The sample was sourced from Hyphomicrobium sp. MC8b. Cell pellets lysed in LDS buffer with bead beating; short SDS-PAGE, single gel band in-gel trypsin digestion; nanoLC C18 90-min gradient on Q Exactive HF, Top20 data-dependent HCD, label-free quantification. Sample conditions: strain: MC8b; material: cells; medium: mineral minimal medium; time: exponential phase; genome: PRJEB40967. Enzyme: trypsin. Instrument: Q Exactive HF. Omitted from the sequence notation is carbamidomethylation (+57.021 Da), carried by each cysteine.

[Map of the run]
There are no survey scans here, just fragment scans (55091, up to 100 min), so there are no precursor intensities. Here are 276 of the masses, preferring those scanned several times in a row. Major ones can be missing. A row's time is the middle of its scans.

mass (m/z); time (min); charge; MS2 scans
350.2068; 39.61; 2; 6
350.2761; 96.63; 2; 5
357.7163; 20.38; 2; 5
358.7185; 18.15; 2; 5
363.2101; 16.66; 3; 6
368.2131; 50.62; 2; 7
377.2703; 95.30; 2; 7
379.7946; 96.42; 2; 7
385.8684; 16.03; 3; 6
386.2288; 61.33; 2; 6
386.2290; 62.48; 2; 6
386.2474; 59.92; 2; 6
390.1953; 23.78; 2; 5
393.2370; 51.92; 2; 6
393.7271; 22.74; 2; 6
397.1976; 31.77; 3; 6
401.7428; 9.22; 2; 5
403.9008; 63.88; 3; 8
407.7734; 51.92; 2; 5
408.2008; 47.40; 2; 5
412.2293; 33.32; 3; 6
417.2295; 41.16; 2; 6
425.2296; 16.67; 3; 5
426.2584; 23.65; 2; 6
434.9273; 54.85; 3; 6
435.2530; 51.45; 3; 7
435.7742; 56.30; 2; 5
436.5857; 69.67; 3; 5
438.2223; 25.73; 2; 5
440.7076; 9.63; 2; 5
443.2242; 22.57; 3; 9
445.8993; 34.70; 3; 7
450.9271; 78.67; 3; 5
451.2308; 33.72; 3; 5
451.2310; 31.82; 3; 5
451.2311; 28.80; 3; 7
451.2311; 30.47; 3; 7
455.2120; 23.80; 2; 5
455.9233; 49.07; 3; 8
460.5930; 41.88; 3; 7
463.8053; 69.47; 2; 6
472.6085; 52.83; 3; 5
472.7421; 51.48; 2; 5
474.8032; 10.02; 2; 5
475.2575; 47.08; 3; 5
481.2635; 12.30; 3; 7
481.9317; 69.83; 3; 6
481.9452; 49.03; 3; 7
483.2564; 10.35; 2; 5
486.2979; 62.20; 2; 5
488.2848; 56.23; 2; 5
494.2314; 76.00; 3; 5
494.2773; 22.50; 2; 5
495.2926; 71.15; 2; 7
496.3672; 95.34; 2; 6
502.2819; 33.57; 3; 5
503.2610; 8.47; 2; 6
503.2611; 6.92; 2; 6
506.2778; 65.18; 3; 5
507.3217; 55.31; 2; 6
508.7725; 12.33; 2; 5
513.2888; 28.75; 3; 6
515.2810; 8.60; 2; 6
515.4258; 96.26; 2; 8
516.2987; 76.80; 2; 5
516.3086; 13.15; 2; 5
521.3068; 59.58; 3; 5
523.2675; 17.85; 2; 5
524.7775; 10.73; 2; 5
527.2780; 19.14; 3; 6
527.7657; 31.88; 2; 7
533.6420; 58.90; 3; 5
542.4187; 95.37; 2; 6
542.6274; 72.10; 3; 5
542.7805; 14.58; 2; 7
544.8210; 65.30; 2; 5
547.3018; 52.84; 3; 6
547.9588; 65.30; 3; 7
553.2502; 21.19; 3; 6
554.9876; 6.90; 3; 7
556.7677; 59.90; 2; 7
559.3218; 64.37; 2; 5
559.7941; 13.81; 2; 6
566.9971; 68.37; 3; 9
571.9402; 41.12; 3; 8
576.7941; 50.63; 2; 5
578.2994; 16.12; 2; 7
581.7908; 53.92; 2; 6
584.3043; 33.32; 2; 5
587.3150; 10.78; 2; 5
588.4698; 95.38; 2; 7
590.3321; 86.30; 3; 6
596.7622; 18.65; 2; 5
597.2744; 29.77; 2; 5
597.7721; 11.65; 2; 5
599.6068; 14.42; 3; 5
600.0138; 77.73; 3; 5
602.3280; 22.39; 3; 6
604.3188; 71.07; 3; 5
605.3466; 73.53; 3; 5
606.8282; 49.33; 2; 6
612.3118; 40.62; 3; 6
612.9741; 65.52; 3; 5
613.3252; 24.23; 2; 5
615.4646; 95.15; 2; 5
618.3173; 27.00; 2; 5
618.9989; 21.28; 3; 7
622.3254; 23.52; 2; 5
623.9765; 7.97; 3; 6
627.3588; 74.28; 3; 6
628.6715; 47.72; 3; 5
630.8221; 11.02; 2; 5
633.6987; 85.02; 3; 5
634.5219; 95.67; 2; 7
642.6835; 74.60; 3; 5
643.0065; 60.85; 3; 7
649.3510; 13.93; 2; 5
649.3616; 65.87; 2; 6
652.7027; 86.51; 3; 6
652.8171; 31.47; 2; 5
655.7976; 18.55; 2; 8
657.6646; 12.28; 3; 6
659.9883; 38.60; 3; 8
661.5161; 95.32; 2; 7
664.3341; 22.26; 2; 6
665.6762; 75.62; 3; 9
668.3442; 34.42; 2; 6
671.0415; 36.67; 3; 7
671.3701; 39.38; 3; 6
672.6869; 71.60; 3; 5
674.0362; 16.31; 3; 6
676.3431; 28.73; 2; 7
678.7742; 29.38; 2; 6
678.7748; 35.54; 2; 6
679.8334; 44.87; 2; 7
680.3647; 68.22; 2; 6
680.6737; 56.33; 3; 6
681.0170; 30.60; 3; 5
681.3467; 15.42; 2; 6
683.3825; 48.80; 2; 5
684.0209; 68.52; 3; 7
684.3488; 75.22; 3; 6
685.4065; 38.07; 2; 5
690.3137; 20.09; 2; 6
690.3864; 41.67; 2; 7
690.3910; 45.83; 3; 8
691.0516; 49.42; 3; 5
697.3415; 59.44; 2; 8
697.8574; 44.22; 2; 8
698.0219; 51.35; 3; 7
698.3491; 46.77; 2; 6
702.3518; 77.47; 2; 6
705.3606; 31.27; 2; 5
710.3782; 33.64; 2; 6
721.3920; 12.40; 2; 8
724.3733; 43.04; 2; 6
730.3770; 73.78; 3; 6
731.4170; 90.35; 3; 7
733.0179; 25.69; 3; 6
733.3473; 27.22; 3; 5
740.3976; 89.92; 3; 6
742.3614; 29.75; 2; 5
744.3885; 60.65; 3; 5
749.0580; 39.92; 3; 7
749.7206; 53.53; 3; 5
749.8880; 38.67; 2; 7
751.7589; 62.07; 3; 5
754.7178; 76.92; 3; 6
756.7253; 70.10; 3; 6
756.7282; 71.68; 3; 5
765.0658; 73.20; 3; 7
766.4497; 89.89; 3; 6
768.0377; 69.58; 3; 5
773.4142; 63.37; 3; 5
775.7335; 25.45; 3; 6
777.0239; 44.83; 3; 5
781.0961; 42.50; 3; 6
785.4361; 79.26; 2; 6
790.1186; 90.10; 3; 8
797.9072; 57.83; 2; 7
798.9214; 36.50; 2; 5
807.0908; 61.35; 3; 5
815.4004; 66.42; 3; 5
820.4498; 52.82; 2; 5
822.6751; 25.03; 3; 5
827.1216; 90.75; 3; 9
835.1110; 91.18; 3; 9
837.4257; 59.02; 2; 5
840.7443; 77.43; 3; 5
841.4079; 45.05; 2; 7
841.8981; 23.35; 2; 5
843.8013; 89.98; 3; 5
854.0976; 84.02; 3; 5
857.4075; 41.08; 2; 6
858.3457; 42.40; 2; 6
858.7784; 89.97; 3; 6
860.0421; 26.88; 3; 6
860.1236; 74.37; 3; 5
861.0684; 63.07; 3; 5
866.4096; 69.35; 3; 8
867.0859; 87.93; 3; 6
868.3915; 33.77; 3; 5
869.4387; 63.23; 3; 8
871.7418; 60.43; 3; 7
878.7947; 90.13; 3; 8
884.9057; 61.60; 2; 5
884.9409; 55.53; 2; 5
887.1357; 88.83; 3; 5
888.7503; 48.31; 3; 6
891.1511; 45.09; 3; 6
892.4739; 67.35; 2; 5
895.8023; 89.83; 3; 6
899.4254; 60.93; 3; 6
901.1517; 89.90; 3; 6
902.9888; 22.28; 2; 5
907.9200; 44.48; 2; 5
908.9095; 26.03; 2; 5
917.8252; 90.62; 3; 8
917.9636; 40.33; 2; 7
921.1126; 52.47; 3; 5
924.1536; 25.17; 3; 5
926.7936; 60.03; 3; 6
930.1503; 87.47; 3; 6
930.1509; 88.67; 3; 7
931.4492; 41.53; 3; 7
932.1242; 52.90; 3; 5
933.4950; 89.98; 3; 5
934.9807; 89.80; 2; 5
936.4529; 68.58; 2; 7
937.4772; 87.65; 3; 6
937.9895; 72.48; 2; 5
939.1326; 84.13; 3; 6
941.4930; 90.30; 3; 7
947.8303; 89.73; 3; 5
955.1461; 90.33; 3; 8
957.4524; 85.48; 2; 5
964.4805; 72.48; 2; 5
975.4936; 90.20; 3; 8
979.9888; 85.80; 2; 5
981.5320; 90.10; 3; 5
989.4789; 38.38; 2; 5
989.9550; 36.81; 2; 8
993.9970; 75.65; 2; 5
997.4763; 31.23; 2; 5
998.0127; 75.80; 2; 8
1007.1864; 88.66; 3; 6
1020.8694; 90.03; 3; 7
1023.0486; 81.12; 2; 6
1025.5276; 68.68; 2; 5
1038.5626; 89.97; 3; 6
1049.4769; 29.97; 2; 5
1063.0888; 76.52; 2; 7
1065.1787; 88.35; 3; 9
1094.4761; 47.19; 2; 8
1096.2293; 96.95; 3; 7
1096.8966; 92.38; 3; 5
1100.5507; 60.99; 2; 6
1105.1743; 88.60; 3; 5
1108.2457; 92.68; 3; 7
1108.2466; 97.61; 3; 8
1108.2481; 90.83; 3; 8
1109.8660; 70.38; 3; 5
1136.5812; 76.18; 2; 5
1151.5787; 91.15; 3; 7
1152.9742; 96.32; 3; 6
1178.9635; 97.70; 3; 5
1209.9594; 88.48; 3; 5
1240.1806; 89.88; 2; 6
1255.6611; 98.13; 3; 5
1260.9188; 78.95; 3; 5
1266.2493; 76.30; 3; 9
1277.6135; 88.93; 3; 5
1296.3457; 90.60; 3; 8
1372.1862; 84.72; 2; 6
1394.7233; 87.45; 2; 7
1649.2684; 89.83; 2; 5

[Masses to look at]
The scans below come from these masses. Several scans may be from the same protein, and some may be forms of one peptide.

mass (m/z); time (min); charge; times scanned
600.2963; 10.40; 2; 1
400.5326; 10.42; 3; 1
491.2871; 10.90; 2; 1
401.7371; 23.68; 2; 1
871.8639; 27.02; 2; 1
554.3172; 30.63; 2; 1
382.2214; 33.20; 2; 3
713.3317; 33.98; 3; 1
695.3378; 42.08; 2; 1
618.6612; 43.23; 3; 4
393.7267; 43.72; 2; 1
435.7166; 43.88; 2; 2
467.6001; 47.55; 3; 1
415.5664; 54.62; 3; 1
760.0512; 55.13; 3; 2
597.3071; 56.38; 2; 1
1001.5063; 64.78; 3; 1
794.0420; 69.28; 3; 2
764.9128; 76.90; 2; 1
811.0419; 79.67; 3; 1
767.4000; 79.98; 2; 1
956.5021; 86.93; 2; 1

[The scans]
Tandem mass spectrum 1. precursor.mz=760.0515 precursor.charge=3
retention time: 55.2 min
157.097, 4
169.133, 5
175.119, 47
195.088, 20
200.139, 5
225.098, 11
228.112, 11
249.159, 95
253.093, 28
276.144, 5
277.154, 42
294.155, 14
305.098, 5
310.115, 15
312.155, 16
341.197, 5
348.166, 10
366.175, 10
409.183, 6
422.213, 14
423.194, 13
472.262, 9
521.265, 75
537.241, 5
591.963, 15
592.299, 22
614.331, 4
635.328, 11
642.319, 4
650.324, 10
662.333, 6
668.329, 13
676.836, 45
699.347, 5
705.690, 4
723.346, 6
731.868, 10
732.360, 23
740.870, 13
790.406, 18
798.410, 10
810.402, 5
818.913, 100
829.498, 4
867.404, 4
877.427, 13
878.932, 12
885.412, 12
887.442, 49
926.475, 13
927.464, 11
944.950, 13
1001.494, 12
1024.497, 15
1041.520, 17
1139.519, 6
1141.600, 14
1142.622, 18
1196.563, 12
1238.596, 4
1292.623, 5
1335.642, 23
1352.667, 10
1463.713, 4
Assignment: YLLDHGVQPVDFNQYGTRR
How sure: confident
Fragment assignments: {"157.097": "int. GV", "175.119": "y1", "195.088": "int. HG", "225.098": "int. DH-CO", "249.159": "a2", "253.093": "int. DH", "277.154": "b2", "294.155": "int. HGV", "310.115": "int. DHG", "312.155": "int. PVD", "366.175": "int. LDH", "409.183": "int. DHGV", "422.213": "int. HGVQ", "472.262": "y4-NH3", "521.265": "y8++", "614.331": "a5", "635.328": "y5-NH3", "642.319": "b5", "668.329": "y11-NH3++", "676.836": "y11++", "699.347": "b6", "705.690": "y18+++", "731.868": "y12-H2O++", "732.360": "y12-NH3++", "740.870": "y12++", "790.406": "y13++", "798.410": "b7", "810.402": "y14-NH3++", "818.913": "y14++", "877.427": "y7-NH3", "878.932": "y15-NH3++", "887.442": "y15++", "926.475": "b8", "944.950": "y16++", "1001.494": "y17++", "1024.497": "y8-NH3", "1041.520": "y8", "1139.519": "y9-NH3", "1238.596": "y10-NH3", "1335.642": "y11-NH3", "1352.667": "y11", "1463.713": "y12-NH3"}

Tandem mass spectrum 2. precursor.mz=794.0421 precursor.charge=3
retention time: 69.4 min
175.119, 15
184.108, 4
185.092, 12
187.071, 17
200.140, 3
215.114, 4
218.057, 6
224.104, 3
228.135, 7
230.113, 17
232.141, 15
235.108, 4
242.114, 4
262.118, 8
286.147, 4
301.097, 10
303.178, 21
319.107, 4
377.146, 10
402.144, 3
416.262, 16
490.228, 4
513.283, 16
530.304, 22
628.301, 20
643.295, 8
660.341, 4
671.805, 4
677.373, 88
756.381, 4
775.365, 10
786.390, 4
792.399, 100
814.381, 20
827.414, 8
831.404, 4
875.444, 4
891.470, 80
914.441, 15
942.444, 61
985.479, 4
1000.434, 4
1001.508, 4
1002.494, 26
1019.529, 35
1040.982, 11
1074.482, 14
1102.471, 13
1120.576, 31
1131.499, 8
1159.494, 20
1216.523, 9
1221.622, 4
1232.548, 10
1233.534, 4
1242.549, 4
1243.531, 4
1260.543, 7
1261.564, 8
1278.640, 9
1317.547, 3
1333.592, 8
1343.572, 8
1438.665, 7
Assignment: DAIGRDWQCGTTQVDFNLAGR
How sure: confident
Protein: Threonine--tRNA ligase (thrS, A0A1I7NWN7, Hyphomicrobium facile)
Fragment assignments: {"175.119": "y1", "187.071": "b2", "200.140": "int. QV-CO", "215.114": "y2-NH3", "218.057": "int. CG", "228.135": "int. QV", "230.113": "int. TQ", "232.141": "y2", "262.118": "int. FN", "301.097": "int. CGT-H2O", "303.178": "y3", "319.107": "int. CGT", "377.146": "int. DFN", "416.262": "y4", "490.228": "int. QVDF", "513.283": "b5", "530.304": "y5", "628.301": "b6", "660.341": "y6-NH3", "677.373": "y6", "775.365": "y7-NH3", "786.390": "a7", "792.399": "y7", "814.381": "b7", "891.470": "y8", "914.441": "a8", "942.444": "b8", "1001.508": "y9-H2O", "1002.494": "y9-NH3", "1019.529": "y9", "1040.982": "y18++", "1074.482": "a9", "1102.471": "b9", "1120.576": "y10", "1131.499": "a10", "1159.494": "b10", "1221.622": "y11", "1232.548": "a11", "1260.543": "b11", "1278.640": "y12", "1343.572": "b12-H2O", "1438.665": "y13"}

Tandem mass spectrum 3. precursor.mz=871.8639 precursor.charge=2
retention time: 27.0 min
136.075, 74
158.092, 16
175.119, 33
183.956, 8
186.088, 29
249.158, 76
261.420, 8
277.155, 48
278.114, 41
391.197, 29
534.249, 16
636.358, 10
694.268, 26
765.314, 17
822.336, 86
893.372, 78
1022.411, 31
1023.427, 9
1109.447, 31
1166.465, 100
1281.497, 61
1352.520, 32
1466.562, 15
Assignment: IYNADGSEAGACGNGMR
How sure: confident
Protein: Diaminopimelate epimerase (dapF, A0A1I7NSY2, Hyphomicrobium facile)
Fragment assignments: {"136.075": "imm. Y", "158.092": "y1-NH3", "175.119": "y1", "186.088": "int. NA", "249.158": "a2", "277.155": "b2", "278.114": "int. YN", "391.197": "b3", "534.249": "y5", "694.268": "y6", "765.314": "y7", "822.336": "y8", "893.372": "y9", "1022.411": "y10", "1109.447": "y11", "1166.465": "y12", "1281.497": "y13", "1352.520": "y14", "1466.562": "y15"}

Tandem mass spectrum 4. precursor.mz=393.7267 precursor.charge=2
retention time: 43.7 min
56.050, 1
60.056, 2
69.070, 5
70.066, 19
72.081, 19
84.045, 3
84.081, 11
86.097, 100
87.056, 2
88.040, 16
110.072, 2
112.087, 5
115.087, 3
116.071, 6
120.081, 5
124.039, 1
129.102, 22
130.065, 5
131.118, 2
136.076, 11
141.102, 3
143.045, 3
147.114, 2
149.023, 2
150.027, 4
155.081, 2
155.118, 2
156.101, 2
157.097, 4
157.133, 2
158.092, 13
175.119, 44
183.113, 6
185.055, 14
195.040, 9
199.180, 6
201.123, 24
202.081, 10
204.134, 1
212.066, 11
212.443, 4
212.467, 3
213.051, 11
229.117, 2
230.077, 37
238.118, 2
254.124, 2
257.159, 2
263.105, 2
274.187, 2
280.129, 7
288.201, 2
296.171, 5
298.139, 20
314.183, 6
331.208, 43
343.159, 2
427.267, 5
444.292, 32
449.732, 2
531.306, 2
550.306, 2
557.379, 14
Assignment: DNLLGVR
How sure: confident
Protein: Glycolate oxidase FAD binding subunit (SAMN04488557_2589, A0A1I7NLE5, Hyphomicrobium facile)
Fragment assignments: {"72.081": "imm. V", "86.097": "imm. L/I", "87.056": "imm. N", "88.040": "a1", "112.087": "imm. R-NH3", "129.102": "int. GV-CO", "157.097": "int. GV", "158.092": "y1-NH3", "175.119": "y1", "202.081": "a2", "212.066": "b2-H2O", "213.051": "b2-NH3", "230.077": "b2", "257.159": "y2-NH3", "274.187": "y2", "314.183": "y3-NH3", "331.208": "y3", "343.159": "b3", "427.267": "y4-NH3", "444.292": "y4", "557.379": "y5"}

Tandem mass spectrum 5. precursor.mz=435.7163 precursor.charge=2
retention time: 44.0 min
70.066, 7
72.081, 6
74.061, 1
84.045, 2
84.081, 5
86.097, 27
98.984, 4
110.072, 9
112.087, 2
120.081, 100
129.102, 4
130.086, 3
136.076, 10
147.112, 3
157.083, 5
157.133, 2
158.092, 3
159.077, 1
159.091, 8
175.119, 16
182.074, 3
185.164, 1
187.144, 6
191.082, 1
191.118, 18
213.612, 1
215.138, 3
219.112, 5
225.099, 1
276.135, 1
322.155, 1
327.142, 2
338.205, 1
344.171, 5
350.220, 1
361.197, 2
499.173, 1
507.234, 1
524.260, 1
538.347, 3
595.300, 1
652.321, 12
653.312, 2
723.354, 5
Assignment: FAGAYWR
How sure: confident
Protein: Threonine--tRNA ligase (thrS, A0A1I7NWN7, Hyphomicrobium facile)
Fragment assignments: {"112.087": "imm. R-NH3", "120.081": "imm. F", "136.076": "imm. Y", "158.092": "y1-NH3", "159.091": "imm. W", "175.119": "y1", "191.118": "a2", "219.112": "b2", "276.135": "b3", "344.171": "y2-NH3", "361.197": "y2", "507.234": "y3-NH3", "524.260": "y3", "595.300": "y4", "652.321": "y5", "723.354": "y6"}

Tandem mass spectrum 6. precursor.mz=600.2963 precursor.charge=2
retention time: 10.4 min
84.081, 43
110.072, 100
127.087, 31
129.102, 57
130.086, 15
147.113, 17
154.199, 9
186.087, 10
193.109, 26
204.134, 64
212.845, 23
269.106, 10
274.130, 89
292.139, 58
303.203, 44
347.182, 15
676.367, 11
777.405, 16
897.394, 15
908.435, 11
Assignment: GPHMTSTGQVGK
How sure: confident
Protein: Threonine--tRNA ligase (thrS, A0A1I7NWN7, Hyphomicrobium facile)
Fragment assignments: {"84.081": "imm. K-NH3", "110.072": "imm. H", "127.087": "a2", "129.102": "y1-H2O", "130.086": "y1-NH3", "147.113": "y1", "186.087": "int. GQ", "204.134": "y2", "269.106": "int. HM", "274.130": "b3-H2O", "292.139": "b3", "303.203": "y3", "676.367": "y7", "777.405": "y8", "897.394": "b9", "908.435": "y9"}

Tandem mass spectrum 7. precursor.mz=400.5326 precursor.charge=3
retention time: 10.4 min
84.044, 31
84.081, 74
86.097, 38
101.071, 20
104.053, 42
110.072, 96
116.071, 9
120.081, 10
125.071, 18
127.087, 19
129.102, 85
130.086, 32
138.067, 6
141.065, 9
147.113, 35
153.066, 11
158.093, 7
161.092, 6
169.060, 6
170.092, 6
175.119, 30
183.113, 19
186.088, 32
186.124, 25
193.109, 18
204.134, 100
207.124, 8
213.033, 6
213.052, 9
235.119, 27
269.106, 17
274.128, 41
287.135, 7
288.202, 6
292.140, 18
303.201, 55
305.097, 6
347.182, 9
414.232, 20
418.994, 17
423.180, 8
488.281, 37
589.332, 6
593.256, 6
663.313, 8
Same neutral mass as scan 6, in a different charge state and at about the same time. Shared peaks include that scan's b3, y1, y2 and y3.
Assignment: GPHMTSTGQVGK
How sure: confident
Protein: Threonine--tRNA ligase (thrS, A0A1I7NWN7, Hyphomicrobium facile)
Fragment assignments: {"84.044": "imm. Q-NH3", "84.081": "imm. K-NH3", "101.071": "imm. Q", "104.053": "imm. M", "110.072": "imm. H", "127.087": "a2", "129.102": "y1-H2O", "130.086": "y1-NH3", "147.113": "y1", "158.093": "int. GQ-CO", "186.088": "int. GQ", "186.124": "y2-H2O", "204.134": "y2", "207.124": "int. PH-CO", "235.119": "int. PH", "269.106": "int. HM", "274.128": "b3-H2O", "287.135": "int. TGQ", "292.140": "b3", "303.201": "y3", "414.232": "y4-NH3", "423.180": "b4", "488.281": "y5", "589.332": "y6"}

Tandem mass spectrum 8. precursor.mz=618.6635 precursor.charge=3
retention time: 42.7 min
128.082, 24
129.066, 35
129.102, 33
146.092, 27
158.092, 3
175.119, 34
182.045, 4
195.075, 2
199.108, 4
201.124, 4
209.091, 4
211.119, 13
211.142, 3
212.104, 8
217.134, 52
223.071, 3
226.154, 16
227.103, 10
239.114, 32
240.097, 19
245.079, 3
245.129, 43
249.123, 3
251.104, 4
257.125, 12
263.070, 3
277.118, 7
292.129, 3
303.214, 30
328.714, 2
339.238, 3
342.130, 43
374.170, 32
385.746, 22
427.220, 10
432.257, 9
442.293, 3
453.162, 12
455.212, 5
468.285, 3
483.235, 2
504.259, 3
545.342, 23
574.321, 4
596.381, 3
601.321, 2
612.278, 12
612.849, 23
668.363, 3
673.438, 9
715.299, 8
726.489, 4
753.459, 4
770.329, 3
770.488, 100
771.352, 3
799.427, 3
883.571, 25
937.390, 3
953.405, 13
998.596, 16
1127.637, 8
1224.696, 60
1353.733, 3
Assignment: unidentified

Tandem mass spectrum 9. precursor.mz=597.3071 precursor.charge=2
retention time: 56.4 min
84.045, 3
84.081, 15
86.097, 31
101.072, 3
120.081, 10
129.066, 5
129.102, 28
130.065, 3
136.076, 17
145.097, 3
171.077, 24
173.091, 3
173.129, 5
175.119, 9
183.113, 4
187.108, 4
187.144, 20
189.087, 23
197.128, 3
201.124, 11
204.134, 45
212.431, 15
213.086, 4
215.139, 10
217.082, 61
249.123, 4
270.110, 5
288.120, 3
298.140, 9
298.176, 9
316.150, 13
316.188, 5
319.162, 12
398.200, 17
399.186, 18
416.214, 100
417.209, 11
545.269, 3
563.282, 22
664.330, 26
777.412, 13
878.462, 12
Assignment: TDVTITFPDGK
How sure: confident
Protein: Threonine--tRNA ligase (thrS, A0A1I7NWN7, Hyphomicrobium facile)
Fragment assignments: {"84.081": "imm. K-NH3", "86.097": "imm. L/I", "120.081": "imm. F", "129.102": "y1-H2O", "173.129": "int. VT-CO", "183.113": "int. VT-H2O", "187.108": "y2-NH3", "187.144": "int. TI-CO", "189.087": "a2", "197.128": "int. TI-H2O", "201.124": "int. VT", "204.134": "y2", "213.086": "int. PD", "215.139": "int. TI", "217.082": "b2", "249.123": "int. TF", "270.110": "int. PDG", "298.140": "b3-H2O", "298.176": "int. TIT-H2O", "316.150": "b3", "316.188": "int. TIT", "319.162": "y3", "398.200": "y4-H2O", "399.186": "b4-H2O", "416.214": "y4", "545.269": "y5-H2O", "563.282": "y5", "664.330": "y6", "777.412": "y7", "878.462": "y8"}

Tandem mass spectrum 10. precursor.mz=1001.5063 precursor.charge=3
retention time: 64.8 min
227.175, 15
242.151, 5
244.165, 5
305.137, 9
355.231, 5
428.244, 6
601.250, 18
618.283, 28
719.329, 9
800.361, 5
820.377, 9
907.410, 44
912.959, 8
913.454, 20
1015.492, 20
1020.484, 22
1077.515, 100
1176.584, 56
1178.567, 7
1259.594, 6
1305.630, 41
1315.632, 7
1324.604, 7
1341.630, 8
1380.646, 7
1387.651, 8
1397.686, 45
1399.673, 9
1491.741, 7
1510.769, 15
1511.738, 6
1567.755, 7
Assignment: ILQQDCTRPVADIGKEVGLSTTPCWR as its M+2 isotope
How sure: confident
Protein: Transcriptional regulator, AsnC family (SAMN04488557_4156, A0A1I7NWT5, Hyphomicrobium facile)
Fragment assignments: {"227.175": "b2", "242.151": "int. LQ", "355.231": "b3", "601.250": "y4-NH3", "618.283": "y4", "719.329": "y5", "820.377": "y6", "907.410": "y7", "912.959": "b16++", "913.454": "b16++ isotope", "1015.492": "b8", "1020.484": "y8", "1077.515": "y9", "1176.584": "y10", "1305.630": "y11", "1380.646": "b12-NH3", "1397.686": "b12", "1510.769": "b13"}

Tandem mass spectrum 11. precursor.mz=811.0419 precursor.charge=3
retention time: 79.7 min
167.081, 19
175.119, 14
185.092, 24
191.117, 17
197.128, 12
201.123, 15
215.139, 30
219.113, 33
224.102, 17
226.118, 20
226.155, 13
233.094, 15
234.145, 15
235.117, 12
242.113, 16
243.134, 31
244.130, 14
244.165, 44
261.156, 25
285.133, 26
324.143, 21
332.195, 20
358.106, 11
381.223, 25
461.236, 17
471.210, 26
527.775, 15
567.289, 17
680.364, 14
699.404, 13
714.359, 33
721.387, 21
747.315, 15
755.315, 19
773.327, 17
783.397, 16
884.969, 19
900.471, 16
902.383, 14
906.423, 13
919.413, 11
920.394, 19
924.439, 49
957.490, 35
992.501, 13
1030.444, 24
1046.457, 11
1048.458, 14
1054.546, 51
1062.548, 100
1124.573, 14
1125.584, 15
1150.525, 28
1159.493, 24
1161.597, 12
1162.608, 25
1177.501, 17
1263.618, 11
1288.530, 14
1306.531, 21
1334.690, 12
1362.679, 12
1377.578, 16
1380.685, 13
Assignment: EMDLFHFQEEAPGSVFWHPK
How sure: confident
Protein: Threonine--tRNA ligase (thrS, A0A1I7NWN7, Hyphomicrobium facile)
Fragment assignments: {"191.117": "y3++", "224.102": "int. PGS-H2O", "226.118": "int. APG", "226.155": "y2-H2O", "233.094": "a2", "242.113": "int. PGS", "244.130": "int. GSV", "244.165": "y2", "358.106": "b3-H2O", "381.223": "y3", "471.210": "int. FWH", "527.775": "y9++", "755.315": "b6-H2O", "773.327": "b6", "900.471": "y7", "902.383": "b7-H2O", "920.394": "b7", "957.490": "y8", "1030.444": "b8-H2O", "1048.458": "b8", "1054.546": "y9", "1125.584": "y10", "1159.493": "b9-H2O", "1177.501": "b9", "1288.530": "b10-H2O", "1306.531": "b10", "1377.578": "b11"}

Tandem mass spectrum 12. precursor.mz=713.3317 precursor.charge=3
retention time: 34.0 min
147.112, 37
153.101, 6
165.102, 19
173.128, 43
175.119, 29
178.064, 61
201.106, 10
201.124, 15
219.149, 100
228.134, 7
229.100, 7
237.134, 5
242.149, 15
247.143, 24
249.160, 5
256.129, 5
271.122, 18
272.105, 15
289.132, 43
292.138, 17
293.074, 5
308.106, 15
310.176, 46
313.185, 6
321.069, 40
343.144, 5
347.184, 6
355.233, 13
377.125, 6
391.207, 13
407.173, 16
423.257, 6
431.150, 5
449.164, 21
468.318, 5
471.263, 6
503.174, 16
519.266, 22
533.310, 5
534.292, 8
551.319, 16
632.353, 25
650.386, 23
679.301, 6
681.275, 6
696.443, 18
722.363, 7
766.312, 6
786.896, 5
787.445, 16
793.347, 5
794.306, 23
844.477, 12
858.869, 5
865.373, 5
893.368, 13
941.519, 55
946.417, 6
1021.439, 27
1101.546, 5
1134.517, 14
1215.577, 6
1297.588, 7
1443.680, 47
Assignment: VFCCKPMNCPGHVQIYK
How sure: confident
Protein: Threonine--tRNA ligase (thrS, A0A1I7NWN7, Hyphomicrobium facile)
Fragment assignments: {"147.112": "y1", "219.149": "a2", "247.143": "b2", "292.138": "int. PGH", "310.176": "y2", "343.144": "int. PMN", "391.207": "int. PGHV", "407.173": "b3", "423.257": "y3", "449.164": "int. CCK", "471.263": "y8++", "503.174": "int. PMNC", "519.266": "int. PGHVQ", "533.310": "y4-H2O", "534.292": "y4-NH3", "551.319": "y4", "632.353": "int. PGHVQI", "650.386": "y5", "787.445": "y6", "941.519": "y8", "946.417": "y15++", "1101.546": "y9", "1443.680": "y12"}

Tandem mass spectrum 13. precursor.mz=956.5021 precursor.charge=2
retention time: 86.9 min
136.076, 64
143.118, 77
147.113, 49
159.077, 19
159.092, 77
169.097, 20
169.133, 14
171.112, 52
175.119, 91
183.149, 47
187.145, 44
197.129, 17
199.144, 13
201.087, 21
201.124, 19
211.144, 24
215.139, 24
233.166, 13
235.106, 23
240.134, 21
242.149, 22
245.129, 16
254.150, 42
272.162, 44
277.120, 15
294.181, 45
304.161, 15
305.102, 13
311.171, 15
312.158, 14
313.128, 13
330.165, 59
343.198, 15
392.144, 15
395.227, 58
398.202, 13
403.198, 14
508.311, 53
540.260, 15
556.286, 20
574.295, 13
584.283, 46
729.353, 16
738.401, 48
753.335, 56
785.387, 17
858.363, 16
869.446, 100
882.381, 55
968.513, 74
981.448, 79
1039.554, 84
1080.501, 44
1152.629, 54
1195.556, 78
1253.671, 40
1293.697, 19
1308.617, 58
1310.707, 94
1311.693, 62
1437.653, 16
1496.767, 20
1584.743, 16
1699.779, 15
Assignment: GLTGSWGTLAVMTE(+14.02)VTFK
How sure: possible
Protein: Glycolate oxidase FAD binding subunit (SAMN04488557_2589, A0A1I7NLE5, Hyphomicrobium facile), if the peptide is right
Fragment assignments: {"143.118": "a2", "147.113": "y1", "159.077": "int. TG", "159.092": "imm. W", "171.112": "b2", "187.145": "int. LT-CO", "197.129": "int. LT-H2O", "201.124": "int. VT", "215.139": "int. LT", "254.150": "b3-H2O", "272.162": "b3", "294.181": "y2", "311.171": "b4-H2O", "343.198": "int. GTLA", "395.227": "y3", "398.202": "b5-H2O", "403.198": "int. AVMT", "584.283": "b6-H2O", "738.401": "y6", "869.446": "y7", "968.513": "y8", "1039.554": "y9", "1152.629": "y10", "1253.671": "y11", "1293.697": "y12-NH3", "1310.707": "y12", "1496.767": "y13"}

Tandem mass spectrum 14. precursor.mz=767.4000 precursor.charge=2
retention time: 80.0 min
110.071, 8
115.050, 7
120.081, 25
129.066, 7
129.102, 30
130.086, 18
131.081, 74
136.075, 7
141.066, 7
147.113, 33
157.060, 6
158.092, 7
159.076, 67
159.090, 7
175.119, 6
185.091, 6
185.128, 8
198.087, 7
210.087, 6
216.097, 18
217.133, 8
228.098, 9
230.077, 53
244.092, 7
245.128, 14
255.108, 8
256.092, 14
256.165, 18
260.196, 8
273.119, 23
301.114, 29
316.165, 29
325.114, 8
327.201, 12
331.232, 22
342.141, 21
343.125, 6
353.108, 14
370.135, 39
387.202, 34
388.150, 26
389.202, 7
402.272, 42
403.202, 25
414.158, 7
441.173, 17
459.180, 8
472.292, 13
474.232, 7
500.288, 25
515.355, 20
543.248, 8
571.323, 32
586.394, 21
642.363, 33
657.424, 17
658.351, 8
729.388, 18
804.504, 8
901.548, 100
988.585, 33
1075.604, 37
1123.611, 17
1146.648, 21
Assignment: no confident match

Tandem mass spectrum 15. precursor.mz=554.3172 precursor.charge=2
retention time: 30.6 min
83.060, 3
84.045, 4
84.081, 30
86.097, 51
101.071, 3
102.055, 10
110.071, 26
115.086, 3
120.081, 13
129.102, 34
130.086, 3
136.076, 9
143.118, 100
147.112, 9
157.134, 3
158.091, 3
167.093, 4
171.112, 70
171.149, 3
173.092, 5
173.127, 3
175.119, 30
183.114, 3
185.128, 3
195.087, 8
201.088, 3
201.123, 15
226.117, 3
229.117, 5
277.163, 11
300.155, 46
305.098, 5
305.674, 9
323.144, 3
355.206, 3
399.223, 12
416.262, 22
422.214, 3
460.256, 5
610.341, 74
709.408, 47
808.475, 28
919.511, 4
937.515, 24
Assignment: GIEVVGHGALR
How sure: confident
Protein: Glycolate oxidase FAD binding subunit (SAMN04488557_2589, A0A1I7NLE5, Hyphomicrobium facile)
Fragment assignments: {"84.045": "imm. E-H2O", "86.097": "imm. L/I", "102.055": "imm. E", "110.071": "imm. H", "143.118": "a2", "157.134": "int. AL-CO", "158.091": "y1-NH3", "167.093": "int. GH-CO", "171.112": "b2", "175.119": "y1", "185.128": "int. AL", "195.087": "int. GH", "201.123": "int. EV-CO", "229.117": "int. EV", "277.163": "y5++", "300.155": "b3", "305.674": "y6++", "323.144": "int. GHGA", "355.206": "y7++", "399.223": "b4", "416.262": "y4", "460.256": "y9-H2O++", "610.341": "y6", "709.408": "y7", "808.475": "y8", "919.511": "y9-H2O", "937.515": "y9"}

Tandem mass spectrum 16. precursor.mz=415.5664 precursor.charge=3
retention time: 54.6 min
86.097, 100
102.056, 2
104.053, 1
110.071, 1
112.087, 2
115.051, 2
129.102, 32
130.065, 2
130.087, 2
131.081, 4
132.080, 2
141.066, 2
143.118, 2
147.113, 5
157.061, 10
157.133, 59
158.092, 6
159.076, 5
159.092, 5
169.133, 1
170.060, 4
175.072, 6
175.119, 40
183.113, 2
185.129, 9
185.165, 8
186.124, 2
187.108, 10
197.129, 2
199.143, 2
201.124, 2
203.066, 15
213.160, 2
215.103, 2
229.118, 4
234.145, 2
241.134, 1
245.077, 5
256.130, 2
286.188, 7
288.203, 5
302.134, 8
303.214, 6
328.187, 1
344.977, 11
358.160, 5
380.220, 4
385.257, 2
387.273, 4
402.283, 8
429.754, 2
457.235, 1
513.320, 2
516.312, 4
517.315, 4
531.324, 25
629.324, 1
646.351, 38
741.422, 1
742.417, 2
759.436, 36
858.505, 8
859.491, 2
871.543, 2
Assignment: ALSDVLDEVKR
How sure: confident
Protein: Threonine--tRNA ligase (thrS, A0A1I7NWN7, Hyphomicrobium facile)
Fragment assignments: {"86.097": "imm. L/I", "102.056": "imm. E", "112.087": "imm. R-NH3", "157.133": "a2", "158.092": "y1-NH3", "175.072": "int. SD-CO", "175.119": "y1", "183.113": "int. LS-H2O", "185.129": "b2", "185.165": "int. VL-CO", "187.108": "int. DV-CO", "201.124": "int. LS", "203.066": "int. SD", "213.160": "int. VL", "215.103": "int. DV", "229.118": "int. LD", "245.077": "int. DE", "286.188": "y2-NH3", "302.134": "int. SDV", "303.214": "y2", "328.187": "int. DVL", "358.160": "int. LDE", "380.220": "y6++", "385.257": "y3-NH3", "402.283": "y3", "429.754": "y7++", "531.324": "y4", "629.324": "y5-NH3", "646.351": "y5", "741.422": "y6-H2O", "759.436": "y6", "858.505": "y7"}

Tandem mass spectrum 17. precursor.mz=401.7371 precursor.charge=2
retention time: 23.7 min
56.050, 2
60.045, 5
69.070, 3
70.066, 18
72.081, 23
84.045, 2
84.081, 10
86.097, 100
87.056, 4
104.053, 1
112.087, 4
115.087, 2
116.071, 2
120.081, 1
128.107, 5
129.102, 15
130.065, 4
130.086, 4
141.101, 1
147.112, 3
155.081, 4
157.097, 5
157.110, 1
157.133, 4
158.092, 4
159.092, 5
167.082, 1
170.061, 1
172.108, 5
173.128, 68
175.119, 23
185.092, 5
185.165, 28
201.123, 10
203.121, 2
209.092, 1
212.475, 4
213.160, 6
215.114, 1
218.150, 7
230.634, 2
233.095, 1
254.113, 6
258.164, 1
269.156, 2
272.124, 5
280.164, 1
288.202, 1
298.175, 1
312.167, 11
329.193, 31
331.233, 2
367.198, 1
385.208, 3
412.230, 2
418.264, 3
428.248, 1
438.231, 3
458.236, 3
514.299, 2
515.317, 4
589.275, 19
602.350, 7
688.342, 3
Assignment: SISPSLAK
How sure: confident
Protein: Threonine--tRNA ligase (thrS, A0A1I7NWN7, Hyphomicrobium facile)
Fragment assignments: {"60.045": "a1", "70.066": "imm. P", "84.081": "imm. K-NH3", "86.097": "imm. L/I", "129.102": "y1-H2O", "130.086": "y1-NH3", "147.112": "y1", "157.097": "int. SP-CO", "167.082": "int. SP-H2O", "173.128": "a2", "185.092": "int. SP", "201.123": "b2", "218.150": "y2", "254.113": "int. SPS-H2O", "258.164": "y5++", "272.124": "int. SPS", "280.164": "int. ISP-H2O", "298.175": "int. ISP", "331.233": "y3", "367.198": "b4-H2O", "385.208": "b4", "418.264": "y4", "515.317": "y5", "602.350": "y6"}

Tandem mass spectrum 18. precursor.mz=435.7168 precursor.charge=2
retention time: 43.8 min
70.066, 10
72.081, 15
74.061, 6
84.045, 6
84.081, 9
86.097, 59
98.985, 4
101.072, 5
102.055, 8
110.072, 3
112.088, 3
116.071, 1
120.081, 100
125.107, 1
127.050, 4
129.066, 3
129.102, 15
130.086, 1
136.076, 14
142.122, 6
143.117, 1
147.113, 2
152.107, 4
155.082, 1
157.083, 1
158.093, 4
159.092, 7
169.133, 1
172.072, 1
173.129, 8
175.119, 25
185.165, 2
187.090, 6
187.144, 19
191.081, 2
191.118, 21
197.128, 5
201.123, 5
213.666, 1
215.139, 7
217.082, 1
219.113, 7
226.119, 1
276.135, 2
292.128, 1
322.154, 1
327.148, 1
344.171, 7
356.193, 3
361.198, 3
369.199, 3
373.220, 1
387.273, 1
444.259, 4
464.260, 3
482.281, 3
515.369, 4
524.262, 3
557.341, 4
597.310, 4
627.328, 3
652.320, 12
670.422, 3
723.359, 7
Same precursor as scan 5 and at about the same time. Shared peaks include that scan's b2, b3, y1, y2, y3, y5 and y6.
Assignment: FAGAYWR
How sure: confident
Protein: Threonine--tRNA ligase (thrS, A0A1I7NWN7, Hyphomicrobium facile)
Fragment assignments: {"101.072": "int. AG-CO", "112.088": "imm. R-NH3", "120.081": "imm. F", "129.066": "int. AG", "136.076": "imm. Y", "158.093": "y1-NH3", "159.092": "imm. W", "175.119": "y1", "191.118": "a2", "219.113": "b2", "276.135": "b3", "292.128": "int. GAY", "344.171": "y2-NH3", "361.198": "y2", "524.262": "y3", "652.320": "y5", "723.359": "y6"}

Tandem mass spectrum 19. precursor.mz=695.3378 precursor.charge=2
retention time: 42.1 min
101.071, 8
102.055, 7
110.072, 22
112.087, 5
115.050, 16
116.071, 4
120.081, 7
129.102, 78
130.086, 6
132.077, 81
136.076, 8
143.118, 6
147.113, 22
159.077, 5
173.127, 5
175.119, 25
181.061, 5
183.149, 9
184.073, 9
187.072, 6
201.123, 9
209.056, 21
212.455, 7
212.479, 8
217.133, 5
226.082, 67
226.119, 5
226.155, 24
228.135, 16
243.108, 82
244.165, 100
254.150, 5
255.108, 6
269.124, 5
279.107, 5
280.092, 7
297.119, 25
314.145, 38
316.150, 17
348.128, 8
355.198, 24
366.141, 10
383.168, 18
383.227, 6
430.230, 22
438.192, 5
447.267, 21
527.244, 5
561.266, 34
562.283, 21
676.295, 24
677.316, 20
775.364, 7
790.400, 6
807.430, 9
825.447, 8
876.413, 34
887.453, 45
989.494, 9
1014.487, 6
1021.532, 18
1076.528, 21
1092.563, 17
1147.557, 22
Assignment: NQASITVDMGEPK
How sure: confident
Protein: Diaminopimelate epimerase (dapF, A0A1I7NSY2, Hyphomicrobium facile)
Fragment assignments: {"101.071": "imm. Q", "102.055": "imm. E", "129.102": "y1-H2O", "130.086": "y1-NH3", "147.113": "y1", "159.077": "int. AS", "173.127": "int. SI-CO", "187.072": "int. GE", "201.123": "int. SI", "226.082": "b2-NH3", "226.155": "y2-H2O", "243.108": "b2", "244.165": "y2", "297.119": "b3-NH3", "314.145": "b3", "316.150": "int. TVD", "355.198": "y3-H2O", "383.168": "b4-H2O", "430.230": "y4", "561.266": "y5", "676.295": "y6", "775.364": "y7", "876.413": "y8", "989.494": "y9", "1076.528": "y10", "1147.557": "y11"}

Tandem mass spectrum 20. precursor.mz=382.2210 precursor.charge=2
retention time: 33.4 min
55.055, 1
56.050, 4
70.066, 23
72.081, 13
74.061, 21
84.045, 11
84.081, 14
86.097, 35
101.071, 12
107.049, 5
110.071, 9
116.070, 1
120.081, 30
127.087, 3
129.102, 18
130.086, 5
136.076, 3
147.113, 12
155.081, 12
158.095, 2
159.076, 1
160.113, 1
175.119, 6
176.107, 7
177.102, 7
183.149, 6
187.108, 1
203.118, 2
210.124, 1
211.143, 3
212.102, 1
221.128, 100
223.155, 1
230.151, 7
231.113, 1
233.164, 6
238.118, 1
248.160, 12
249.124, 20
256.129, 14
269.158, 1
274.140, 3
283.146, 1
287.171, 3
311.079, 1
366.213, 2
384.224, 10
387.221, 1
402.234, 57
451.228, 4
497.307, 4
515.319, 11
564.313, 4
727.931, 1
Assignment: TFIPGTK
How sure: probable
Protein: Cytochrome c (SAMN04488557_0468, A0A1I7MVK1, Hyphomicrobium facile)
Fragment assignments: {"70.066": "imm. P", "74.061": "a1", "84.081": "imm. K-NH3", "86.097": "imm. L/I", "120.081": "imm. F", "127.087": "int. PG-CO", "129.102": "y1-H2O", "130.086": "y1-NH3", "147.113": "y1", "155.081": "int. PG", "159.076": "int. GT", "183.149": "int. IP-CO", "211.143": "int. IP", "221.128": "a2", "230.151": "y2-H2O", "231.113": "b2-H2O", "238.118": "int. PGT-H2O", "248.160": "y2", "249.124": "b2", "256.129": "int. PGT", "287.171": "y3-H2O", "384.224": "y4-H2O", "402.234": "y4", "497.307": "y5-H2O", "515.319": "y5"}

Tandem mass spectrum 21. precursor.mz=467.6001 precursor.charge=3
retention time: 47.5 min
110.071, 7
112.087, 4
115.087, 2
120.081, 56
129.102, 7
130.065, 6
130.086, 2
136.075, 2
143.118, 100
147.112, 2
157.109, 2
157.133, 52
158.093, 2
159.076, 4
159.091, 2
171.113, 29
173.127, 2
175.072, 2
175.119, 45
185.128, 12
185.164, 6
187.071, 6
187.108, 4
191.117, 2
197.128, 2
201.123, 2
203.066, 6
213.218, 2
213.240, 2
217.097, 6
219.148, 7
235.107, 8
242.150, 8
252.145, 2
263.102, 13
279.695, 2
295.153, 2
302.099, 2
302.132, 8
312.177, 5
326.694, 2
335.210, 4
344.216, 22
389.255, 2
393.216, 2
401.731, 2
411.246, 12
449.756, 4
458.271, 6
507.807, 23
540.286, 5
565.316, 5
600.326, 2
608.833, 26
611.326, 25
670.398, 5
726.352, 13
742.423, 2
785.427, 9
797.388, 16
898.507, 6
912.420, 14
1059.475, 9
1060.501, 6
Compared with scan 16, the neutral mass is about 156.10 Da heavier. The peaks in common include scan 16's b2 and y1. Moved by the same mass, divided by the ion's charge: scan 16's y6++ to 458.271 (y7++ here), y7++ to 507.807 (y8++ here).
Assignment: ALSDVLDEVKRR
How sure: confident
Protein: Threonine--tRNA ligase (thrS, A0A1I7NWN7, Hyphomicrobium facile)
Fragment assignments: {"112.087": "imm. R-NH3", "157.109": "y1-H2O", "157.133": "a2", "158.093": "y1-NH3", "175.119": "y1", "185.128": "b2", "279.695": "y4++", "302.132": "int. SDV", "335.210": "y5-H2O++", "344.216": "y5++", "393.216": "y6-NH3++", "401.731": "y6++", "449.756": "y7-NH3++", "458.271": "y7++", "507.807": "y8++", "565.316": "y9++", "600.326": "y10-NH3++", "608.833": "y10++", "670.398": "y5-NH3", "785.427": "y6-NH3", "898.507": "y7-NH3"}

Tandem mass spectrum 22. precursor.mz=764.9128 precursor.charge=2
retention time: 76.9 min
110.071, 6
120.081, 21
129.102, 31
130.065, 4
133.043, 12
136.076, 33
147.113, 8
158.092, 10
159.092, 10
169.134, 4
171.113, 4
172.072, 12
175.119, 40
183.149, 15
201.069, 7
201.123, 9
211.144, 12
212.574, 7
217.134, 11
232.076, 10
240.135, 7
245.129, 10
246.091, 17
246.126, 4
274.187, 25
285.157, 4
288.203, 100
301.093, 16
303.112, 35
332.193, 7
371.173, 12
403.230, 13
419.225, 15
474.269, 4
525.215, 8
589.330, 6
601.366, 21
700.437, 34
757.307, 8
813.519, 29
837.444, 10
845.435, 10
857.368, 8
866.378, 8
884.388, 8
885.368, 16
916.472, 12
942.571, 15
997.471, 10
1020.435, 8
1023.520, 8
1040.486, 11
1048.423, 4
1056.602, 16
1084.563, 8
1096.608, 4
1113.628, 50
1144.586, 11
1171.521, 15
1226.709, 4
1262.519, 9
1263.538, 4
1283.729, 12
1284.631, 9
Assignment: MNGLGNEIVVVDLR
How sure: confident
Protein: Diaminopimelate epimerase (dapF, A0A1I7NSY2, Hyphomicrobium facile)
Fragment assignments: {"158.092": "y1-NH3", "171.113": "int. GL", "172.072": "int. NG", "175.119": "y1", "246.091": "b2", "285.157": "int. NGL", "288.203": "y2", "303.112": "b3", "403.230": "y3", "601.366": "y5", "700.437": "y6", "813.519": "y7", "942.571": "y8", "1056.602": "y9", "1096.608": "y10-NH3", "1113.628": "y10", "1226.709": "y11", "1283.729": "y12"}

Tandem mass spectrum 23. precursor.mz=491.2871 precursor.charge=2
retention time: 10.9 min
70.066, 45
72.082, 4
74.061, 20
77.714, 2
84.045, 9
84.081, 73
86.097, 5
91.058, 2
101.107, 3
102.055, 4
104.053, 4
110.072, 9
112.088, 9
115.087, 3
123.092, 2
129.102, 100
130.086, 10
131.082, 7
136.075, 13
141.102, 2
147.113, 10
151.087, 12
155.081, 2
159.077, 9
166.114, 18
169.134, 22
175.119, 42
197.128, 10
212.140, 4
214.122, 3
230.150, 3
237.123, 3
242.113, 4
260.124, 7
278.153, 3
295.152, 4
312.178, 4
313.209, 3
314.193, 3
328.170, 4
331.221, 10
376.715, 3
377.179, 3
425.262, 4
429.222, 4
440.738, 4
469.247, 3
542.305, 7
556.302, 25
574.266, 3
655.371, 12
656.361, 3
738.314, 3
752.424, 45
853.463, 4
Assignment: KTPVMIHR
How sure: confident
Protein: Threonine--tRNA ligase (thrS, A0A1I7NWN7, Hyphomicrobium facile)
Fragment assignments: {"70.066": "imm. P", "72.082": "imm. V", "74.061": "imm. T", "84.081": "imm. K-NH3", "86.097": "imm. L/I", "101.107": "a1", "104.053": "imm. M", "110.072": "imm. H", "112.088": "imm. R-NH3", "175.119": "y1", "212.140": "b2-H2O", "230.150": "b2", "295.152": "y2-NH3", "312.178": "y2", "328.170": "int. PVM", "376.715": "y6++", "425.262": "y3", "556.302": "y4", "655.371": "y5", "752.424": "y6", "853.463": "y7"}

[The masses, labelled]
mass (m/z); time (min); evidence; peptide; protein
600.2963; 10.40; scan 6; GPHMTSTGQVGK; thrS
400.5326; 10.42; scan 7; GPHMTSTGQVGK; thrS
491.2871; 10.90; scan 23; KTPVMIHR; thrS
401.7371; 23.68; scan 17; SISPSLAK; thrS
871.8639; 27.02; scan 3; IYNADGSEAGACGNGMR; dapF
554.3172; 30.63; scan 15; GIEVVGHGALR; Glycolate oxidase FAD binding subunit (A0A1I7NLE5)
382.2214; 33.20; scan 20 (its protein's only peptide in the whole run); TFIPGTK; Cytochrome c (A0A1I7MVK1) (rests on one peptide)
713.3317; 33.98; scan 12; VFCCKPMNCPGHVQIYK; thrS
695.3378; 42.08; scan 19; NQASITVDMGEPK; dapF
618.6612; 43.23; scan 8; not assigned; -
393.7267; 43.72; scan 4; DNLLGVR; Glycolate oxidase FAD binding subunit (A0A1I7NLE5)
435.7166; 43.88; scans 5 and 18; FAGAYWR; thrS
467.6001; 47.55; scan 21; ALSDVLDEVKRR; thrS
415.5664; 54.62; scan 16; ALSDVLDEVKR; thrS
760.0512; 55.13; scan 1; YLLDHGVQPVDFNQYGTRR; -
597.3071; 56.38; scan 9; TDVTITFPDGK; thrS
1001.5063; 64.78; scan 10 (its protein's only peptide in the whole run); ILQQDCTRPVADIGKEVGLSTTPCWR as its M+2 isotope; Transcriptional regulator, AsnC family (A0A1I7NWT5) (rests on one peptide)
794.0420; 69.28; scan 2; DAIGRDWQCGTTQVDFNLAGR; thrS
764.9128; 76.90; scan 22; MNGLGNEIVVVDLR; dapF
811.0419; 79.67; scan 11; EMDLFHFQEEAPGSVFWHPK; thrS
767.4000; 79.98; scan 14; not assigned; -
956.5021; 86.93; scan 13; GLTGSWGTLAVMTE(+14.02)VTFK (only a guess); Glycolate oxidase FAD binding subunit (A0A1I7NLE5), if the peptide is right

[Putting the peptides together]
- Scans 2, 5, 6, 7, 9, 11, 12, 16, 17, 18, 21 and 23: 10 peptides of Threonine--tRNA ligase (thrS, A0A1I7NWN7, Hyphomicrobium facile). These scans cover residues 2-12, 28-35, 185-196, 203-209, 252-271, 329-345, 443-454, 481-501 and 514-521 of its 647 residues.
- Scans 3, 19 and 22: 3 peptides of Diaminopimelate epimerase (dapF, A0A1I7NSY2, Hyphomicrobium facile). These scans cover residues 12-25, 67-83 and 113-125 of its 289 residues.
- Scans 4 and 15: 2 peptides of Glycolate oxidase FAD binding subunit (SAMN04488557_2589, A0A1I7NLE5, Hyphomicrobium facile). These scans cover residues 11-21 and 114-120 of its 392 residues. Scan 13 may belong here too.